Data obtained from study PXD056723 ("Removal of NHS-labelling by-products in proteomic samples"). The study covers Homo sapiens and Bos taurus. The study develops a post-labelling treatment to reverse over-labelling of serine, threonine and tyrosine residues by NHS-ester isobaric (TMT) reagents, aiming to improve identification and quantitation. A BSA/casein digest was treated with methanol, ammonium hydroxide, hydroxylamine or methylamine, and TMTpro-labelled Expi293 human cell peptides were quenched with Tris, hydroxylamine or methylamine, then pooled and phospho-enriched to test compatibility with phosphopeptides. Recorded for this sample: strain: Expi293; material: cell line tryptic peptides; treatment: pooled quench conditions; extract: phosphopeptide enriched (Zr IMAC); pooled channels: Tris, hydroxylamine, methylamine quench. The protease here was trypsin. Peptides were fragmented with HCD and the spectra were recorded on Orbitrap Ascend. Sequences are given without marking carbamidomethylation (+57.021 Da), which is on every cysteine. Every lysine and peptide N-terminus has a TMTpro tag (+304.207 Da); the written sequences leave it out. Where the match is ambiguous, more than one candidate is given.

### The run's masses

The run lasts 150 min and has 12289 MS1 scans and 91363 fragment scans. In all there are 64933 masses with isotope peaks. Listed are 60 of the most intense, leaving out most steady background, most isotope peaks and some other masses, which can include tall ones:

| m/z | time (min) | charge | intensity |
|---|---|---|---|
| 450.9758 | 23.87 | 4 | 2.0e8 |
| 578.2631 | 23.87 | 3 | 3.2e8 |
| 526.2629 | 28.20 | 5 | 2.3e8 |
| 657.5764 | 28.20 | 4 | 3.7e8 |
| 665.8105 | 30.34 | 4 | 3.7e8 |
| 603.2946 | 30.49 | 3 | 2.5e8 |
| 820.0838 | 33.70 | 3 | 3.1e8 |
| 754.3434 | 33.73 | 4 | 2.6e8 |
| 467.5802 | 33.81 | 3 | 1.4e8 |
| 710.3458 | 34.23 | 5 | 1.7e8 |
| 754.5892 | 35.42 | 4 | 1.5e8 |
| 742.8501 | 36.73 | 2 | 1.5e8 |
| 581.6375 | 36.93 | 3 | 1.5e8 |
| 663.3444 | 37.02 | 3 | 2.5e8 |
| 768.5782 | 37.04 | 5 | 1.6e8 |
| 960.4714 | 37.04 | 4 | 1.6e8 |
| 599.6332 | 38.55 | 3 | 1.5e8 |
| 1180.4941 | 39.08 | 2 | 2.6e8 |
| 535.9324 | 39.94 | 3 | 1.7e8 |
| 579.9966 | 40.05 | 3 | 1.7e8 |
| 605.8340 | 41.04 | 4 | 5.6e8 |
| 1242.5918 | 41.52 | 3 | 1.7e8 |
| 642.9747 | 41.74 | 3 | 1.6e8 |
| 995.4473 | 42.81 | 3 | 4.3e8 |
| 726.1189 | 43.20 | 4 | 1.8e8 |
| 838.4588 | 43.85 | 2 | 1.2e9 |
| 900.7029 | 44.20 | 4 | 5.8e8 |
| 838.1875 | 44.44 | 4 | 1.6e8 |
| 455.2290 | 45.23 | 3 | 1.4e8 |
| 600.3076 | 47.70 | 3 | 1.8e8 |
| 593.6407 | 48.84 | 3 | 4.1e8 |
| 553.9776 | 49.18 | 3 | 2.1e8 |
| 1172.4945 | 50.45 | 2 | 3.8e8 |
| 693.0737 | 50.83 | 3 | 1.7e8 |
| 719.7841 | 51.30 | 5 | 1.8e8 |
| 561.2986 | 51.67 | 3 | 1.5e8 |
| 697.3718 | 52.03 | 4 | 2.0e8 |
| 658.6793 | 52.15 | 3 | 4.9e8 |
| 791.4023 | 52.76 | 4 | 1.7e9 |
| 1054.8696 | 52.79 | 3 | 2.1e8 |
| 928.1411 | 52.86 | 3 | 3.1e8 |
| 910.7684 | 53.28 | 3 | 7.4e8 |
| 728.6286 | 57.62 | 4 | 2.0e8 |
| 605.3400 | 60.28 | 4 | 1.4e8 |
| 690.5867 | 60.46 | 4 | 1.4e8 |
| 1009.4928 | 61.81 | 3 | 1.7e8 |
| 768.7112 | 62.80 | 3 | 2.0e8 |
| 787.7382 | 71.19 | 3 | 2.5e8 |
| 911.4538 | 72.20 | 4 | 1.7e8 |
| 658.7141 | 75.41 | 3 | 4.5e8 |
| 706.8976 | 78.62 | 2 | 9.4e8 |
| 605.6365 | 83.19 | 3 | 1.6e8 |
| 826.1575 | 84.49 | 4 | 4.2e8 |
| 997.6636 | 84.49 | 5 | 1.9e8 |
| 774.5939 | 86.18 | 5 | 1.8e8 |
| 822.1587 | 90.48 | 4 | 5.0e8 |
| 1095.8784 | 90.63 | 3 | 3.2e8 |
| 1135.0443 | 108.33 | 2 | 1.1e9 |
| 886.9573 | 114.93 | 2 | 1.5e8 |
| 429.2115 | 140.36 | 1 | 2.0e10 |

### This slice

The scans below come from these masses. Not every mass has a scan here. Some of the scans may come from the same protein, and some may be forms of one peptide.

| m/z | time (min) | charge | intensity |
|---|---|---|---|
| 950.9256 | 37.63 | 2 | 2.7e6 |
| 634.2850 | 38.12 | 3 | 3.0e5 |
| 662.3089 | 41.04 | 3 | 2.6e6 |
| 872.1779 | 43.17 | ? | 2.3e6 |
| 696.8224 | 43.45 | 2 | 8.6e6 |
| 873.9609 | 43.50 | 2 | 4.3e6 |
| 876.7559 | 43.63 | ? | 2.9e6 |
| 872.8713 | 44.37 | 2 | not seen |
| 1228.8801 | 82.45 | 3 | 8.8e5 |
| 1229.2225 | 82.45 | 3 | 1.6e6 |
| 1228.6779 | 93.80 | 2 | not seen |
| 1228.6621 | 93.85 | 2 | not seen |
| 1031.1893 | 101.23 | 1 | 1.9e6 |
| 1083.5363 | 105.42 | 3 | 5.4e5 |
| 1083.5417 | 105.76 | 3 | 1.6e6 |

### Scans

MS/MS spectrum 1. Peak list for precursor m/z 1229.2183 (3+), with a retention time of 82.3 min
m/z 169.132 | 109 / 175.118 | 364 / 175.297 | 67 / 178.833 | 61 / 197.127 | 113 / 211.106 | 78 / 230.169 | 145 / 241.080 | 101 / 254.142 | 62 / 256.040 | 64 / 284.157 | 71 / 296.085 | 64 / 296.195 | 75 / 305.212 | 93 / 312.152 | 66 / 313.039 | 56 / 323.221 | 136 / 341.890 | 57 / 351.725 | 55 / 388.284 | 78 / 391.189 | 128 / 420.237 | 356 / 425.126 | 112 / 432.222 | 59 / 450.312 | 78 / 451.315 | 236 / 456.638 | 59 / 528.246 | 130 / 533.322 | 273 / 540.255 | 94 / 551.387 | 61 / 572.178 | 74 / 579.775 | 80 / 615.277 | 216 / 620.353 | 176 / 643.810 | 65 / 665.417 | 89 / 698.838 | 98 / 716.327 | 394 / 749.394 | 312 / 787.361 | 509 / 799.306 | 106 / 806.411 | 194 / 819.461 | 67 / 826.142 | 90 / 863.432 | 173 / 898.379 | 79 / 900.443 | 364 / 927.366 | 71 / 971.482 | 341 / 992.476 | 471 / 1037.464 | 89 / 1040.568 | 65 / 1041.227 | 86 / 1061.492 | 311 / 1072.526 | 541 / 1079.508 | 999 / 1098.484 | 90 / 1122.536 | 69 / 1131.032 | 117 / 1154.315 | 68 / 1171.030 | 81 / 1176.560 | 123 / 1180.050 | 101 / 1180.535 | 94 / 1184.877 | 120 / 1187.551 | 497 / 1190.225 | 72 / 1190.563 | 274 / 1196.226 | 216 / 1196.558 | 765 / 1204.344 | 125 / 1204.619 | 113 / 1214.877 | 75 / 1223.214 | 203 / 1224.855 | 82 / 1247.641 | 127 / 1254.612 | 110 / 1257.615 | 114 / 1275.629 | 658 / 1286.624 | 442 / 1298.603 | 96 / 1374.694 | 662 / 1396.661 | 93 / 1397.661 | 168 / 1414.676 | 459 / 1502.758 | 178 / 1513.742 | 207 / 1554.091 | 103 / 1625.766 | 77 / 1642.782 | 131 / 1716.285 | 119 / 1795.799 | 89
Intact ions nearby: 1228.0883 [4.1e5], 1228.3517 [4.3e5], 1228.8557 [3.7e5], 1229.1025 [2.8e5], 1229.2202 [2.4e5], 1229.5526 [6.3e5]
Proposed peptide: DISEGGESPVVQS[+79.9663]DEEEVQVDTALATSHTDR selected as M+1 98%
Peak labels:
- y1 +R, 175.12
- y3 +TD, 391.19
- y4 +H, 528.25
- y5 +S, 615.28
- y6 +T, 716.33
- y7 +A, 787.36
- y8 +L, 900.44
- y9 +A, 971.48
- y10 +T, 1072.53
- y11 +D, 1187.55
- y12 +V, 1286.62
- y12^2, 643.81
- y13 +Q, 1414.68
- y14 +V, 1513.74
- y15 +E, 1642.78
- b1 +D, 420.24
- b2 +I, 533.32
- b3 +S, 620.35
- b4 +E, 749.39
- b5 +G, 806.41
- b6 +G, 863.43
- b7 +E, 992.48
- b8 +S, 1079.51
- b9 +P, 1176.56
- b10 +V, 1275.63
- b11 +V, 1374.69
- b12 +Q, 1502.76
- y13-H2O, 1396.66
- y13-NH3, 1397.66
- y13-H2O^2, 698.84
- y15-NH3, 1625.77
- b8-H2O, 1061.49
- b10-H2O, 1257.62
- precursor-H3PO4^3, 1196.23
- precursor-NH3^3, 1223.21
- int PV-CO, 169.13
- int PV, 197.13
- int SPV, 284.16
- int PVV, 296.20
- tag ion, 305.21
- precursor-H3PO4^3 13C, 1196.56

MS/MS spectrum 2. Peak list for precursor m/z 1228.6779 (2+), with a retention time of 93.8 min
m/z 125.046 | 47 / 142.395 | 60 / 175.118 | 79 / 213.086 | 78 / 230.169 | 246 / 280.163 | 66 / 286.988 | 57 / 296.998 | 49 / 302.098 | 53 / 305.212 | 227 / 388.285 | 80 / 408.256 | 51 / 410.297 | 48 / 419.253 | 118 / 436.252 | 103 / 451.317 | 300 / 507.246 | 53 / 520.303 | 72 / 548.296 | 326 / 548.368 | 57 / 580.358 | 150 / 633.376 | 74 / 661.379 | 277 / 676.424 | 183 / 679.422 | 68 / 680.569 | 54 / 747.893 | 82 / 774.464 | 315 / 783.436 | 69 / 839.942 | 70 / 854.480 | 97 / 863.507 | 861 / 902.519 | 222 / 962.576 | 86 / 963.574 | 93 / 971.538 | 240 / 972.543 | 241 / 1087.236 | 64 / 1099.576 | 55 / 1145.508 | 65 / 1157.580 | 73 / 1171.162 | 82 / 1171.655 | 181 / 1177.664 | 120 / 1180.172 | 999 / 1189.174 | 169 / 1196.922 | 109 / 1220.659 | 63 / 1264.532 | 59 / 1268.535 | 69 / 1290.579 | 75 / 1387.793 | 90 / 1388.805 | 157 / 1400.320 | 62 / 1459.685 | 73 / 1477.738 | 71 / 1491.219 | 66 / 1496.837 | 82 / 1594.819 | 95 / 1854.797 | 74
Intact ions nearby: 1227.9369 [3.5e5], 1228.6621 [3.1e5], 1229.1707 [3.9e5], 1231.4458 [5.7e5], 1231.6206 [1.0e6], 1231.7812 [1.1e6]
Proposed peptide: NEIIQS[+79.9663]PISQVPSVEK 90%
Peak labels:
- y1 +K, 451.32
- y2 +E, 580.36
- y3 +V, 679.42
- y5 +PS, 863.51
- y6 +V, 962.58
- y8 +SQ, 1177.66
- y10 +PI, 1387.79
- b1 +N, 419.25
- b2 +E, 548.30
- b3 +I, 661.38
- b4 +I, 774.46
- b5 +Q, 902.52
- b6-H3PO4, 971.54
- a2, 520.30
- tag ion, 305.21
- y6 13C, 963.57
- b6-H3PO4 13C, 972.54

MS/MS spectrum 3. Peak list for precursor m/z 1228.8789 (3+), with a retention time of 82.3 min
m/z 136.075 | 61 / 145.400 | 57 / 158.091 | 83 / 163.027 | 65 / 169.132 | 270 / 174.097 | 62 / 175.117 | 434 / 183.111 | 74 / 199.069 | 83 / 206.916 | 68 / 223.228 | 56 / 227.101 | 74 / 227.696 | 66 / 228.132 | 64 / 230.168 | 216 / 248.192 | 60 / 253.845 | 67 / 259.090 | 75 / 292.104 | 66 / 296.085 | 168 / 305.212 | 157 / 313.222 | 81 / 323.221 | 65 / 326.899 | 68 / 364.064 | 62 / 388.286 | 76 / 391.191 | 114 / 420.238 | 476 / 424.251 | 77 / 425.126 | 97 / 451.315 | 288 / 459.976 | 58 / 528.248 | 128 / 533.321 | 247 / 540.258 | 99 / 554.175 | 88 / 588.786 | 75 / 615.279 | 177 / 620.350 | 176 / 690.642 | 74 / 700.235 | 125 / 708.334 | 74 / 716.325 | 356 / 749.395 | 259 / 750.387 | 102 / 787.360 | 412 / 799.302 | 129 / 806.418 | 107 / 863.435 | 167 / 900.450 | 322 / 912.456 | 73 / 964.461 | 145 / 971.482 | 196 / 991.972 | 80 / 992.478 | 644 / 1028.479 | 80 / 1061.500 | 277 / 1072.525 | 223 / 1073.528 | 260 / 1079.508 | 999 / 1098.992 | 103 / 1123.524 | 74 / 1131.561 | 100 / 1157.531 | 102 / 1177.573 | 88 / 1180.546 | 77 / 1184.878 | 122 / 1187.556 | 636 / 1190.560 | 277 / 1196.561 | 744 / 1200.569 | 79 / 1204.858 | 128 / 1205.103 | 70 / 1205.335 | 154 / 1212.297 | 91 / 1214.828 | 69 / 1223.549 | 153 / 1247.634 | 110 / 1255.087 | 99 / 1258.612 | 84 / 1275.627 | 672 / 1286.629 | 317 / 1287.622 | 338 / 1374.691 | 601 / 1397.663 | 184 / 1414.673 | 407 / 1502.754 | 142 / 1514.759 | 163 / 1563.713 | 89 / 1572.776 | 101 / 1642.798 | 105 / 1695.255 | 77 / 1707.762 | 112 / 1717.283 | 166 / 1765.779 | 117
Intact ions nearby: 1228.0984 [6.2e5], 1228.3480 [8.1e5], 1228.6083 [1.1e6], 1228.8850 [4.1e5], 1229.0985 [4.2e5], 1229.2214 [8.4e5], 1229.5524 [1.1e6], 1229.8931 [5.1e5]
Proposed peptide: DISEGGESPVVQS[+79.9663]DEEEVQVDTALATSHTDR 99%
Peak labels:
- y1 +R, 175.12
- y3 +TD, 391.19
- y4 +H, 528.25
- y5 +S, 615.28
- y6 +T, 716.33
- y7 +A, 787.36
- y8 +L, 900.45
- y9 +A, 971.48
- y10 +T, 1072.53
- y11 +D, 1187.56
- y12 +V, 1286.63
- y13 +Q, 1414.67
- y15 +EV, 1642.80
- b1 +D, 420.24
- b2 +I, 533.32
- b3 +S, 620.35
- b4 +E, 749.40
- b5 +G, 806.42
- b6 +G, 863.44
- b7 +E, 992.48
- b8 +S, 1079.51
- b10 +PV, 1275.63
- b11 +V, 1374.69
- b12 +Q, 1502.75
- y1-NH3, 158.09
- y13-NH3, 1397.66
- b8-H2O, 1061.50
- a10, 1247.63
- int VQ, 228.13
- int EE, 259.09
- int PVVQ, 424.25
- tag ion, 305.21
- y10 13C, 1073.53
- y12 13C, 1287.62

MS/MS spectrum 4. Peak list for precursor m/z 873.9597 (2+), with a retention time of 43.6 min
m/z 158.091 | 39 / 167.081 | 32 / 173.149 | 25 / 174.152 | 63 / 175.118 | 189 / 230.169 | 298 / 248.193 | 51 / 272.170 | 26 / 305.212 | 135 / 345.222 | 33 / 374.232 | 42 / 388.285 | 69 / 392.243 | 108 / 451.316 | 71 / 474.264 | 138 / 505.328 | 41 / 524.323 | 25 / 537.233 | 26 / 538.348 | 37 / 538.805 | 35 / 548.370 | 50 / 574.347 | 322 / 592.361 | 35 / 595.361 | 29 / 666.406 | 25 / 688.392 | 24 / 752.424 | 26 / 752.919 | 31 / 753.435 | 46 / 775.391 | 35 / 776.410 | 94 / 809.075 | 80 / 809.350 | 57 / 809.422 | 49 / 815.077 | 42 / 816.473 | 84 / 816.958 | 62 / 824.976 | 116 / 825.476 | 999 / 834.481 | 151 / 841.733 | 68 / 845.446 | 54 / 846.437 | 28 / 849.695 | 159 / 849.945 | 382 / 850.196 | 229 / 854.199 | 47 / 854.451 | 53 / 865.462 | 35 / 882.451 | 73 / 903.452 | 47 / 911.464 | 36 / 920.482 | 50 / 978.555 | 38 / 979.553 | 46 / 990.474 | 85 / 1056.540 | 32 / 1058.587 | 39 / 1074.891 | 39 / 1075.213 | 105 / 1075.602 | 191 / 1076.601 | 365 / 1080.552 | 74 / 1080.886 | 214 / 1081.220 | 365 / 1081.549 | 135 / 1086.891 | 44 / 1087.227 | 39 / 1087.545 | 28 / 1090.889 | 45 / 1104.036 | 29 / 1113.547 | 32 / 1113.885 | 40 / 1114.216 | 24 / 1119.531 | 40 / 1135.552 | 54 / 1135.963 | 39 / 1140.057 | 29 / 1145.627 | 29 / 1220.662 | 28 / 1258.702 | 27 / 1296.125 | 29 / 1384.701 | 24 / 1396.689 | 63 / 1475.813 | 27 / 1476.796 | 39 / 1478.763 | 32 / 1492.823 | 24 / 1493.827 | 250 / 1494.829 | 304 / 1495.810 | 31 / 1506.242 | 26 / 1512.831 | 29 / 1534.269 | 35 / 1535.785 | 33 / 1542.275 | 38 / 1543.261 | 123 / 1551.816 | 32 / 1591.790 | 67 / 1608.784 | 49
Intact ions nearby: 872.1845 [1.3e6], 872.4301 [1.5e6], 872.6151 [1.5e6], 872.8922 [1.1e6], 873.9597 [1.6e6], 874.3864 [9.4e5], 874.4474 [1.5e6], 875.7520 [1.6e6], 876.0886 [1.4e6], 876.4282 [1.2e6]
Proposed peptide: SLS[+79.9663]PPQSQSK 90%
Peak labels:
- y1 +K, 451.32
- y2 +S, 538.35
- y3 +Q, 666.41
- y4 +S, 753.44
- y6 +PQ, 978.56
- y7 +P, 1075.60
- b1 +S, 392.24
- b2 +L, 505.33
- b3-H3PO4, 574.35
- precursor-H3PO4^2, 824.98
- tag ion, 305.21
- y6 13C, 979.55

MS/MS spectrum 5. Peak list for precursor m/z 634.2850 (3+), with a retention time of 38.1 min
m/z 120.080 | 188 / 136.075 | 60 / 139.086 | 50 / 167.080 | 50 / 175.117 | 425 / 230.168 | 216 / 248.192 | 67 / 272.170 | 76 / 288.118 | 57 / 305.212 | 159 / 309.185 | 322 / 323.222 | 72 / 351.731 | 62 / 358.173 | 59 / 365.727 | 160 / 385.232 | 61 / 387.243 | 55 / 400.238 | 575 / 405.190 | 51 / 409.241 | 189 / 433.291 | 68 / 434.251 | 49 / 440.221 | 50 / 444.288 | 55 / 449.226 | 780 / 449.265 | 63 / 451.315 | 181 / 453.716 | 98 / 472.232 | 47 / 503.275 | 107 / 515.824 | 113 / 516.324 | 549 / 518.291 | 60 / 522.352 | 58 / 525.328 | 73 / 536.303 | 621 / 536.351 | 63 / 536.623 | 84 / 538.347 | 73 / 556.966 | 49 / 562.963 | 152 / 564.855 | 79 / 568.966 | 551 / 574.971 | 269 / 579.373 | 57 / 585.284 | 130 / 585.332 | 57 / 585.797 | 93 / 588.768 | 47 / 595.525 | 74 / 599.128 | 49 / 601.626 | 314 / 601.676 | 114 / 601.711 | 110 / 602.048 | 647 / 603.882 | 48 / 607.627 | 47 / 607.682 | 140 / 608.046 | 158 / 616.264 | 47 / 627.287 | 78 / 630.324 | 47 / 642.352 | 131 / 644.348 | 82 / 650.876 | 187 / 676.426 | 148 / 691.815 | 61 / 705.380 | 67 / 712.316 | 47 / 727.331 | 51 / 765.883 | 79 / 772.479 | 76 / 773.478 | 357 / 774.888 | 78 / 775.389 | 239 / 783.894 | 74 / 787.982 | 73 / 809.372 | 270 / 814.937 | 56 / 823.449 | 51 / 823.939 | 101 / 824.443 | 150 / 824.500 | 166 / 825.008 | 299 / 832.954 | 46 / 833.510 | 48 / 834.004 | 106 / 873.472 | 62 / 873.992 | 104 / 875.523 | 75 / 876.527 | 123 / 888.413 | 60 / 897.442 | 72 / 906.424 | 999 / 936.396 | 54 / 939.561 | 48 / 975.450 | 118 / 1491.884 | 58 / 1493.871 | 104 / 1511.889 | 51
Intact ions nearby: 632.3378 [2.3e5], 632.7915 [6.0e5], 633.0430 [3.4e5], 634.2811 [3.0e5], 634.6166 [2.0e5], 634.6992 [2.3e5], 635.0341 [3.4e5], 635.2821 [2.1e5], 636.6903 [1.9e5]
Proposed peptide: RSS[+79.9663]LS[+79.9663]PPSSAYER 75%; alternatively RS[+79.9663]SLS[+79.9663]PPSSAYER 25%
Peak labels (first sequence):
- y1 +R, 175.12
- y6, 712.32
- y7 +P, 809.37
- y7^2, 405.19
- y8 +P, 906.42
- y8^2, 453.72
- b3^2 +RSS[+79.9663], 358.17
- y8-H2O, 888.41
- y9-H3PO4, 975.45
- b3-H3PO4^2, 309.19
- b4-H3PO4^2, 365.73
- b5-H3PO4, 897.44
- b5-H3PO4^2, 449.23
- precursor-H3PO4^3, 601.63
- immonium Y, 136.08
- tag ion, 305.21

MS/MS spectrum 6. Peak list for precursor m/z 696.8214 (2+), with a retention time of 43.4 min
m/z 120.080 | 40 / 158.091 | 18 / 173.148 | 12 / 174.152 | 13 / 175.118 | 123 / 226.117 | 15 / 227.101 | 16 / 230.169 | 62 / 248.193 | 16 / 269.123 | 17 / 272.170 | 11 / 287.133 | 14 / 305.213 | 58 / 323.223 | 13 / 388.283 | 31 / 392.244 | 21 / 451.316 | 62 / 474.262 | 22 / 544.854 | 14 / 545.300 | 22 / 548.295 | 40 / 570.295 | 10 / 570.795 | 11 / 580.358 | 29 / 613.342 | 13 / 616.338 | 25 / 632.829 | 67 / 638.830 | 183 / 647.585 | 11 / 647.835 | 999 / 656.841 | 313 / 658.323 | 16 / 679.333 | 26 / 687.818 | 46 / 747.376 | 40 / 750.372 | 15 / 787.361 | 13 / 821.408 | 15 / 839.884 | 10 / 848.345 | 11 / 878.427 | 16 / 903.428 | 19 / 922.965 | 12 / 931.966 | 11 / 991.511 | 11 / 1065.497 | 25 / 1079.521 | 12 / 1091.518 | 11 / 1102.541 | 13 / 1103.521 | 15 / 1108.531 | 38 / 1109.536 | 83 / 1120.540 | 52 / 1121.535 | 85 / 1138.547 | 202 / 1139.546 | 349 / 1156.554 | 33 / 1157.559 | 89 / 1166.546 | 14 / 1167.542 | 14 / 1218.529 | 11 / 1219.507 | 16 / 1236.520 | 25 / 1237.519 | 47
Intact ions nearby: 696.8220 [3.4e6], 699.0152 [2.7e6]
Proposed peptide: SSS[+79.9663]MAAGLER 70%; alternatively SS[+79.9663]SMAAGLER 30%
Peak labels (first sequence):
- y1 +R, 175.12
- y4 +GLE, 474.26
- y5 +A, 545.30
- y6 +A, 616.34
- y7 +M, 747.38
- b1 +S, 392.24
- b5, 848.35
- b9, 1218.53
- y1-NH3, 158.09
- y2-NH3, 287.13
- y9-H3PO4, 903.43
- b3-H3PO4, 548.30
- b4-H3PO4, 679.33
- b5-H3PO4, 750.37
- b6-H3PO4, 821.41
- b7-H3PO4, 878.43
- b8-H3PO4, 991.51
- precursor-H3PO4^2, 647.84
- precursor-H2O^2, 687.82
- tag ion, 305.21

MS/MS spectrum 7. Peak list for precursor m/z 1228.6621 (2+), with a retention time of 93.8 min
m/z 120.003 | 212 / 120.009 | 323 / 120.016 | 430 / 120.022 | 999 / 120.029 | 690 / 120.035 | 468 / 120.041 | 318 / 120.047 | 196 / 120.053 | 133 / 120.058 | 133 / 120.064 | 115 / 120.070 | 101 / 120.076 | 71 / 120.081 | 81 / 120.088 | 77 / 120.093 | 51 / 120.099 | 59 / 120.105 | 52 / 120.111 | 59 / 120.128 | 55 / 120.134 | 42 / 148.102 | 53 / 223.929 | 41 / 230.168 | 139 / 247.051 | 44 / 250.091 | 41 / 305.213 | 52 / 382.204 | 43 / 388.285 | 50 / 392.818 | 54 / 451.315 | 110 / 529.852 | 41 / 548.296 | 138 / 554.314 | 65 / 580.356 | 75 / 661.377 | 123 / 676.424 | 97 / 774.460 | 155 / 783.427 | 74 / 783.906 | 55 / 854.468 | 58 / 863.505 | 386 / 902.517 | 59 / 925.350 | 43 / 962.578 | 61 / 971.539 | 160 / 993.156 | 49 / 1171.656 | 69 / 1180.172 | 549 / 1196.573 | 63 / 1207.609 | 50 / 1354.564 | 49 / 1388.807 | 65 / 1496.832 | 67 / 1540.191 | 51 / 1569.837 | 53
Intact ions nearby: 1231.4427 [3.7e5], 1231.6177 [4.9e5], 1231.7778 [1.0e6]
The same precursor as scan 2 and at about the same time. Recurring here: that scan's b2, b3, b4, b5, y1, y2, y5 and y6.
Proposed peptide: NEIIQS[+79.9663]PISQVPSVEK 90%; alternatively NEIIQSPIS[+79.9663]QVPSVEK 5%
Peak labels (first sequence):
- y1 +K, 451.32
- y2 +E, 580.36
- y5 +PSV, 863.51
- y6 +V, 962.58
- b2 +NE, 548.30
- b3 +I, 661.38
- b4 +I, 774.46
- b5 +Q, 902.52
- b6-H3PO4, 971.54
- tag ion, 305.21

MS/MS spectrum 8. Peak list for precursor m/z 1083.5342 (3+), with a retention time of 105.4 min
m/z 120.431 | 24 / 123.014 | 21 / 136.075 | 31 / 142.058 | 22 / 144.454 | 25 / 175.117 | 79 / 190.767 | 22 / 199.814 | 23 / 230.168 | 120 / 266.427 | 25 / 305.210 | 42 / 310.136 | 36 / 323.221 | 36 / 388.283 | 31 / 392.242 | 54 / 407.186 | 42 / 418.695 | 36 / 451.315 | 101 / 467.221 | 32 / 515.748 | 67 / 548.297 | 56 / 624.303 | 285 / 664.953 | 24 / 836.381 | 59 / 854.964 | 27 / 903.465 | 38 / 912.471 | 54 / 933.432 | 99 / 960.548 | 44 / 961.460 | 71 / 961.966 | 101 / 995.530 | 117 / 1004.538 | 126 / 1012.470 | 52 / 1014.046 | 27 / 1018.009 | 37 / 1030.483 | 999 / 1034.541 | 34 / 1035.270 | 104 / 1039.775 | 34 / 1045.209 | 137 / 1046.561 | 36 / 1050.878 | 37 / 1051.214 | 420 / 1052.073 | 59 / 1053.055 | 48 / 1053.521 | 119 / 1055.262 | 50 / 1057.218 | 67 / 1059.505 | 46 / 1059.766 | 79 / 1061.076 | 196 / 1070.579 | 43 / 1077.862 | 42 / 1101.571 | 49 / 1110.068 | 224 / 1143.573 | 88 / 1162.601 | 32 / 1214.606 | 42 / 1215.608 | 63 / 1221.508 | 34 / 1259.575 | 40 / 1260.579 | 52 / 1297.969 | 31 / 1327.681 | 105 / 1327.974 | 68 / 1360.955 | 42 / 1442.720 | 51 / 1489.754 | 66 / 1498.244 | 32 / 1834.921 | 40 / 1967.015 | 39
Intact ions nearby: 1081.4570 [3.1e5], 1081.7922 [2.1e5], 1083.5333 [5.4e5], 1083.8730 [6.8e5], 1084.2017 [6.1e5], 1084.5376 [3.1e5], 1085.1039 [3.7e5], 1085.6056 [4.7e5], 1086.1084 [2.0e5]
Proposed peptide: SSS[+79.9663]TGNLLDKDDLAIPPPDYGAASR 55%; alternatively SS[+79.9663]STGNLLDKDDLAIPPPDYGAASR 35%; alternatively SSST[+79.9663]GNLLDKDDLAIPPPDYGAASR 10%
Peak labels (first sequence):
- y1 +R, 175.12
- y6, 624.30
- y8 +PD, 836.38
- y8^2, 418.70
- y9 +P, 933.43
- y9^2, 467.22
- y10 +P, 1030.48
- y10^2, 515.75
- y11 +I, 1143.57
- y12 +A, 1214.61
- y13 +L, 1327.68
- y14 +D, 1442.72
- y16^2 +KD, 995.53
- b1 +S, 392.24
- b9, 1259.58
- b12^2 +KDD, 961.46
- b13^2 +L, 1018.01
- b14^2 +A, 1053.52
- b15^2 +I, 1110.07
- y10-H2O, 1012.47
- b3-H3PO4, 548.30
- b8-H3PO4, 1046.56
- b11-H3PO4^2, 854.96
- b12-H3PO4^2, 912.47
- b14-H3PO4^2, 1004.54
- b15-H3PO4^2, 1061.08
- b15-NH3^2, 1101.57
- precursor-H3PO4^3, 1050.88
- precursor-NH3^3, 1077.86
- int PPD, 310.14
- int PPPD, 407.19
- immonium Y, 136.08
- tag ion, 305.21
- b12^2 13C, 961.97
- y12 13C, 1215.61
- b9 13C, 1260.58

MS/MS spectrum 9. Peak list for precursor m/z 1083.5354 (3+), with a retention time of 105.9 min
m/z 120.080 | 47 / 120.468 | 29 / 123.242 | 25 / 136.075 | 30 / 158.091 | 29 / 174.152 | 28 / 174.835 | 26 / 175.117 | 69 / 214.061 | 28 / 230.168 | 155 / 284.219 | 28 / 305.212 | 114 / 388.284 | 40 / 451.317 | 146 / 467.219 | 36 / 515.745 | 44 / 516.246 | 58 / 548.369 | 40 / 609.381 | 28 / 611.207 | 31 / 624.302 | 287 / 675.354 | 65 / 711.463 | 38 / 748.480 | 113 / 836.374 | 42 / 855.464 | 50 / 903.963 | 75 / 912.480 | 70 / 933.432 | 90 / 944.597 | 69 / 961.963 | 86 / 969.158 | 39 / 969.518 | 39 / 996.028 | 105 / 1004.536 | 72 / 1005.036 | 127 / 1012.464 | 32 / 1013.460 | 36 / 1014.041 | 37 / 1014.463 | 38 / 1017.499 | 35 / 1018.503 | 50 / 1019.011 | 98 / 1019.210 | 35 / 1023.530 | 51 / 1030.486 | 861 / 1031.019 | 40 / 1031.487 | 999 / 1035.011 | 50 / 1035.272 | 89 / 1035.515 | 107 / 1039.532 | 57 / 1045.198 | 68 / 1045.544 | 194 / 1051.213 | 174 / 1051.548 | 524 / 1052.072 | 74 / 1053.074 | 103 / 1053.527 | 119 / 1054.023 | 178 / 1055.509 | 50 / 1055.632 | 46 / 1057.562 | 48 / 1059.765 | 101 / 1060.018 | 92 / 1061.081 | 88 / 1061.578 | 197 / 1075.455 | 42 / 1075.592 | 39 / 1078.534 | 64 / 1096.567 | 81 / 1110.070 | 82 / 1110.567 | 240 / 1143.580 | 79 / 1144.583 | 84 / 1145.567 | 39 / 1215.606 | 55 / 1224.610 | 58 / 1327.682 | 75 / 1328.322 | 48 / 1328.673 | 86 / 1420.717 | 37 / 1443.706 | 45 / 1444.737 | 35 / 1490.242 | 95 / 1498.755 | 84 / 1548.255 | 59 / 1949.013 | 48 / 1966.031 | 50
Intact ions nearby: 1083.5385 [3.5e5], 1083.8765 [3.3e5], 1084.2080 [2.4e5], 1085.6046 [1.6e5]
Proposed peptide: S[+79.9663]SSTGNLLDKDDLAIPPPDYGAASR 30%; alternatively SS[+79.9663]STGNLLDKDDLAIPPPDYGAASR 25%; alternatively SSS[+79.9663]TGNLLDKDDLAIPPPDYGAASR 25%; alternatively SSST[+79.9663]GNLLDKDDLAIPPPDYGAASR 10%
Peak labels (first sequence):
- y1 +R, 175.12
- y6, 624.30
- y8 +PD, 836.37
- y9 +P, 933.43
- y9^2, 467.22
- y10 +P, 1030.49
- y10^2, 515.75
- y11 +I, 1143.58
- y13 +LA, 1327.68
- b11^2, 903.96
- b14^2 +DLA, 1053.53
- b15^2 +I, 1110.07
- y1-NH3, 158.09
- y10-H2O, 1012.46
- b7-H2O, 1013.46
- b12-H3PO4^2, 912.48
- b14-H3PO4^2, 1004.54
- b15-H3PO4^2, 1061.08
- immonium Y, 136.08
- tag ion, 305.21
- b14-H3PO4^2 13C, 1005.04
- b7-H2O 13C, 1014.46
- y10 13C, 1031.49
- b14^2 13C, 1054.02
- b15-H3PO4^2 13C, 1061.58
- y11 13C, 1144.58
- y13 13C, 1328.67

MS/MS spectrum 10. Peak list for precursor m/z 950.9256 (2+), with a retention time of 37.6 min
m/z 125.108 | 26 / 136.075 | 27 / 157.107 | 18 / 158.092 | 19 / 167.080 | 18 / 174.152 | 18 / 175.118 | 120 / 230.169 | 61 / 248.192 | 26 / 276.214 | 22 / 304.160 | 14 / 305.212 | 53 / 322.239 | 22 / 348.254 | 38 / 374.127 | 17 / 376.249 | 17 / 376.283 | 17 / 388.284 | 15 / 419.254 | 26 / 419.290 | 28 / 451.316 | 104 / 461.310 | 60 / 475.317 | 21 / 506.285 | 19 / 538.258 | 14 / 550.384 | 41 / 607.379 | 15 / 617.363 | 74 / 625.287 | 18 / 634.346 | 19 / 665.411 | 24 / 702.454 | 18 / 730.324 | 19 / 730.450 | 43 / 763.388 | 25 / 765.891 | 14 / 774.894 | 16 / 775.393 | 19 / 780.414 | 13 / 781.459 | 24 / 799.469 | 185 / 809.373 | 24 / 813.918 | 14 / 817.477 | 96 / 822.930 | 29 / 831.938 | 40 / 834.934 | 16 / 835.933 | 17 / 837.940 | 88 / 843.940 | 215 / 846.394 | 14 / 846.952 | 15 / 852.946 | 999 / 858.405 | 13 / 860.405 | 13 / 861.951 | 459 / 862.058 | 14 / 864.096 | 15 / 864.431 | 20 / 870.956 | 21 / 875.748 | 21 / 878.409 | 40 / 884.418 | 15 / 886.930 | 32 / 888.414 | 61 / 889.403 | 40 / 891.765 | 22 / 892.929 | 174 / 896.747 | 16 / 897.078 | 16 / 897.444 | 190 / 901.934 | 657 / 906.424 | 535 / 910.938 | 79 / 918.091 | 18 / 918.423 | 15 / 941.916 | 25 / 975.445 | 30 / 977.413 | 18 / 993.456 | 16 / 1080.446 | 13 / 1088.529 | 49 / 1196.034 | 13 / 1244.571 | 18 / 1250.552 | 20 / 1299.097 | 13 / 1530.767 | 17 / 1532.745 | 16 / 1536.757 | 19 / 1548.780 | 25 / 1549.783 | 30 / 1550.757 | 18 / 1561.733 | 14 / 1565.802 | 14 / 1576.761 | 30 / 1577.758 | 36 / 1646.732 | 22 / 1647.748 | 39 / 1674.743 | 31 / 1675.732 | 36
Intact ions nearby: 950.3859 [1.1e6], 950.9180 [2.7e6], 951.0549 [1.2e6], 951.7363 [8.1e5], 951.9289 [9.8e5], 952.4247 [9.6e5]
Proposed peptide: RSS[+79.9663]LS[+79.9663]PPSSAYER 60%; alternatively RS[+79.9663]SLS[+79.9663]PPSSAYER 35%
Peak labels (first sequence):
- y1 +R, 175.12
- y2 +E, 304.16
- y4 +AY, 538.26
- y5 +S, 625.29
- y7 +PS, 809.37
- y8 +P, 906.42
- b1 +R, 461.31
- y1-H2O, 157.11
- y1-NH3, 158.09
- y8-H2O, 888.41
- y8-NH3, 889.40
- y9-H3PO4, 975.45
- y10-H3PO4, 1088.53
- b3-H3PO4, 617.36
- b4-H3PO4, 730.45
- b5-H3PO4, 897.44
- b5-H2O, 977.41
- precursor-H3PO4^2, 901.93
- precursor-H2O^2, 941.92
- immonium Y, 136.08
- tag ion, 305.21

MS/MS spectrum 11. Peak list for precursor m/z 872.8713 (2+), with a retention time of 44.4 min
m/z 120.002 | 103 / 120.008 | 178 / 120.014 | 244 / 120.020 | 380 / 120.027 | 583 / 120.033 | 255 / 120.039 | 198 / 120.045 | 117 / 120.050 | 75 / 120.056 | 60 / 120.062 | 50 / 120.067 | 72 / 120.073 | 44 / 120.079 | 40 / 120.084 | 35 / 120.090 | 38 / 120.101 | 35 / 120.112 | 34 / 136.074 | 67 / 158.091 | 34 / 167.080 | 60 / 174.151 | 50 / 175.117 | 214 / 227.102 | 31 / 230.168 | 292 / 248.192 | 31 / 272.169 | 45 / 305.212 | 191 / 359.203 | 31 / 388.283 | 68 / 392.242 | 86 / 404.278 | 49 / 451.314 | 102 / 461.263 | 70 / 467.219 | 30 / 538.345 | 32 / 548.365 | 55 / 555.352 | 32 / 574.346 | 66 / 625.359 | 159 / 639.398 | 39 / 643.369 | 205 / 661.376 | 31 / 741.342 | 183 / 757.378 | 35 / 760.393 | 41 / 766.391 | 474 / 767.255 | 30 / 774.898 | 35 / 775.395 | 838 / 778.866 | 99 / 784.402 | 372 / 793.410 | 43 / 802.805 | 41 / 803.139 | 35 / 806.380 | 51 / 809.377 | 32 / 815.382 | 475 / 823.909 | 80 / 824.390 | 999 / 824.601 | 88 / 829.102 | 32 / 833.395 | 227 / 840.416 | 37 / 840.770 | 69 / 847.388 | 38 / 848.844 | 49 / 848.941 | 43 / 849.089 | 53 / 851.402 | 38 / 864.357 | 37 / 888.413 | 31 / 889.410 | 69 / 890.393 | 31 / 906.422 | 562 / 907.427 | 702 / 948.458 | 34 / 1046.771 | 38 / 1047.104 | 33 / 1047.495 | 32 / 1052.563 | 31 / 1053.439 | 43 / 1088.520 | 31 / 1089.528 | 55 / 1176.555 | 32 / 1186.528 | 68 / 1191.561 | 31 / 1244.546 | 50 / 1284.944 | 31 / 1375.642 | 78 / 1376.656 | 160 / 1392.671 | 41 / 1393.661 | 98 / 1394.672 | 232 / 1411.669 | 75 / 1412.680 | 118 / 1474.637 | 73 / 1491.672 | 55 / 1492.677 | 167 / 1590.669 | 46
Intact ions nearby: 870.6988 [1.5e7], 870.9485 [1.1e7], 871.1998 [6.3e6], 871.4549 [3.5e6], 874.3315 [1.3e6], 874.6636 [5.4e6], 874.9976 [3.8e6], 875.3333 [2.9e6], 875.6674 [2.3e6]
Proposed peptide: SS[+79.9663]LS[+79.9663]PPSSAYER 85%; alternatively something unlisted 15%
Peak labels:
- y1 +R, 175.12
- y3 +YE, 467.22
- y7, 809.38
- y8 +P, 906.42
- b1 +S, 392.24
- y1-NH3, 158.09
- y8-H2O, 888.41
- y10-H3PO4, 1088.52
- b2-H3PO4, 461.26
- b3-H3PO4, 574.35
- b4-H3PO4, 741.34
- precursor-NH3^2, 864.36
- immonium Y, 136.07
- tag ion, 305.21

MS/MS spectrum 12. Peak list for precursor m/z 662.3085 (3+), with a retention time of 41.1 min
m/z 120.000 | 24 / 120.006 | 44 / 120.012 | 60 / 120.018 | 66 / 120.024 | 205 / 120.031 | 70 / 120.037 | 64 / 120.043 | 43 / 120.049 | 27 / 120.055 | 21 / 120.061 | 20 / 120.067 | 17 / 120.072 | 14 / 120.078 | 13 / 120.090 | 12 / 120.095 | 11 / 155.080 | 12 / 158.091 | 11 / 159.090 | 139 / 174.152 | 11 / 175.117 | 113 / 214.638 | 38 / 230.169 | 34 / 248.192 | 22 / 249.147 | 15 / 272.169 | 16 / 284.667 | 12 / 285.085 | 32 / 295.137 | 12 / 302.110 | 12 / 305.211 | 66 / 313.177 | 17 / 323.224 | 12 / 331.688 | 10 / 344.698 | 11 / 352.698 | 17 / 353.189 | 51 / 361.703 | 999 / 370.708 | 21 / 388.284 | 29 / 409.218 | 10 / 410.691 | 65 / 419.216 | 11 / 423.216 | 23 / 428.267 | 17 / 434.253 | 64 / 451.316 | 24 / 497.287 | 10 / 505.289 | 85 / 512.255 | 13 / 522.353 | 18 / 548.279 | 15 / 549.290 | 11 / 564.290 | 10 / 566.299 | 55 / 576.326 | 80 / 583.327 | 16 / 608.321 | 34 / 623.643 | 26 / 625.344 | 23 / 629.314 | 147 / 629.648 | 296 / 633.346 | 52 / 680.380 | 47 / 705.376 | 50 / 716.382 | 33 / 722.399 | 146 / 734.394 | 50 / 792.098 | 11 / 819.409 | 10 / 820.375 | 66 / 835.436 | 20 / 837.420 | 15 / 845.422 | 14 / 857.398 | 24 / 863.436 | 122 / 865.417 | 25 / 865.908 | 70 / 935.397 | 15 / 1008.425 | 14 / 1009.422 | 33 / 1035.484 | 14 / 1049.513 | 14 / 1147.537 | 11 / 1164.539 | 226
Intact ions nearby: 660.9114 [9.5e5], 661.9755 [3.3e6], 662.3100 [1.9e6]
Proposed peptide: unidentified

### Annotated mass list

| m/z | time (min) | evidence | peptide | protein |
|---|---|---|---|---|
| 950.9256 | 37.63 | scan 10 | RSS[+79.9663]LS[+79.9663]PPSSAYER (site uncertain) | SETD2 |
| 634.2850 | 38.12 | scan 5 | RSS[+79.9663]LS[+79.9663]PPSSAYER (site uncertain) | SETD2 |
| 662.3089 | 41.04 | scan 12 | unknown | - |
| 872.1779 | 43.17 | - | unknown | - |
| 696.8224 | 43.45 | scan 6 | SSS[+79.9663]MAAGLER (site uncertain) | BAIAP2 |
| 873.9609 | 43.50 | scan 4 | SLS[+79.9663]PPQSQSK | BAIAP2 |
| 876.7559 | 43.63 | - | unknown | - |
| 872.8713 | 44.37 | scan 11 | SS[+79.9663]LS[+79.9663]PPSSAYER | SETD2 |
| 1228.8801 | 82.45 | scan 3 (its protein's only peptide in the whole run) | DISEGGESPVVQS[+79.9663]DEEEVQVDTALATSHTDR | DTNBP1 (rests on one peptide) |
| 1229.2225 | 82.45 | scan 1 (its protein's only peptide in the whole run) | DISEGGESPVVQS[+79.9663]DEEEVQVDTALATSHTDR selected as M+1 | DTNBP1 (rests on one peptide) |
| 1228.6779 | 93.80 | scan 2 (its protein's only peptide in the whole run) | NEIIQS[+79.9663]PISQVPSVEK | ZFYVE16 (rests on one peptide) |
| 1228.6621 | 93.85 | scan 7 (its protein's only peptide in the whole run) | NEIIQS[+79.9663]PISQVPSVEK (site uncertain) | ZFYVE16 (rests on one peptide) |
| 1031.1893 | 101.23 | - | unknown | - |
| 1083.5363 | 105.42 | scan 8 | SSS[+79.9663]TGNLLDKDDLAIPPPDYGAASR (site uncertain) | BAIAP2 |
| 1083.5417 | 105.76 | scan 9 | S[+79.9663]SSTGNLLDKDDLAIPPPDYGAASR (site uncertain) | BAIAP2 |

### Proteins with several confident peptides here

- Scans 4, 6, 8 and 9: 3 peptides of BAR/IMD domain-containing adapter protein 2 (BAIAP2, Q9UQB8). These scans cover residues 323-332, 364-373 and 452-476 of its 552 residues.
- Scans 5, 10 and 11: 2 peptides of Histone-lysine N-methyltransferase SETD2 (SETD2, Q9BYW2). These scans cover residues 2078-2090 of its 2564 residues.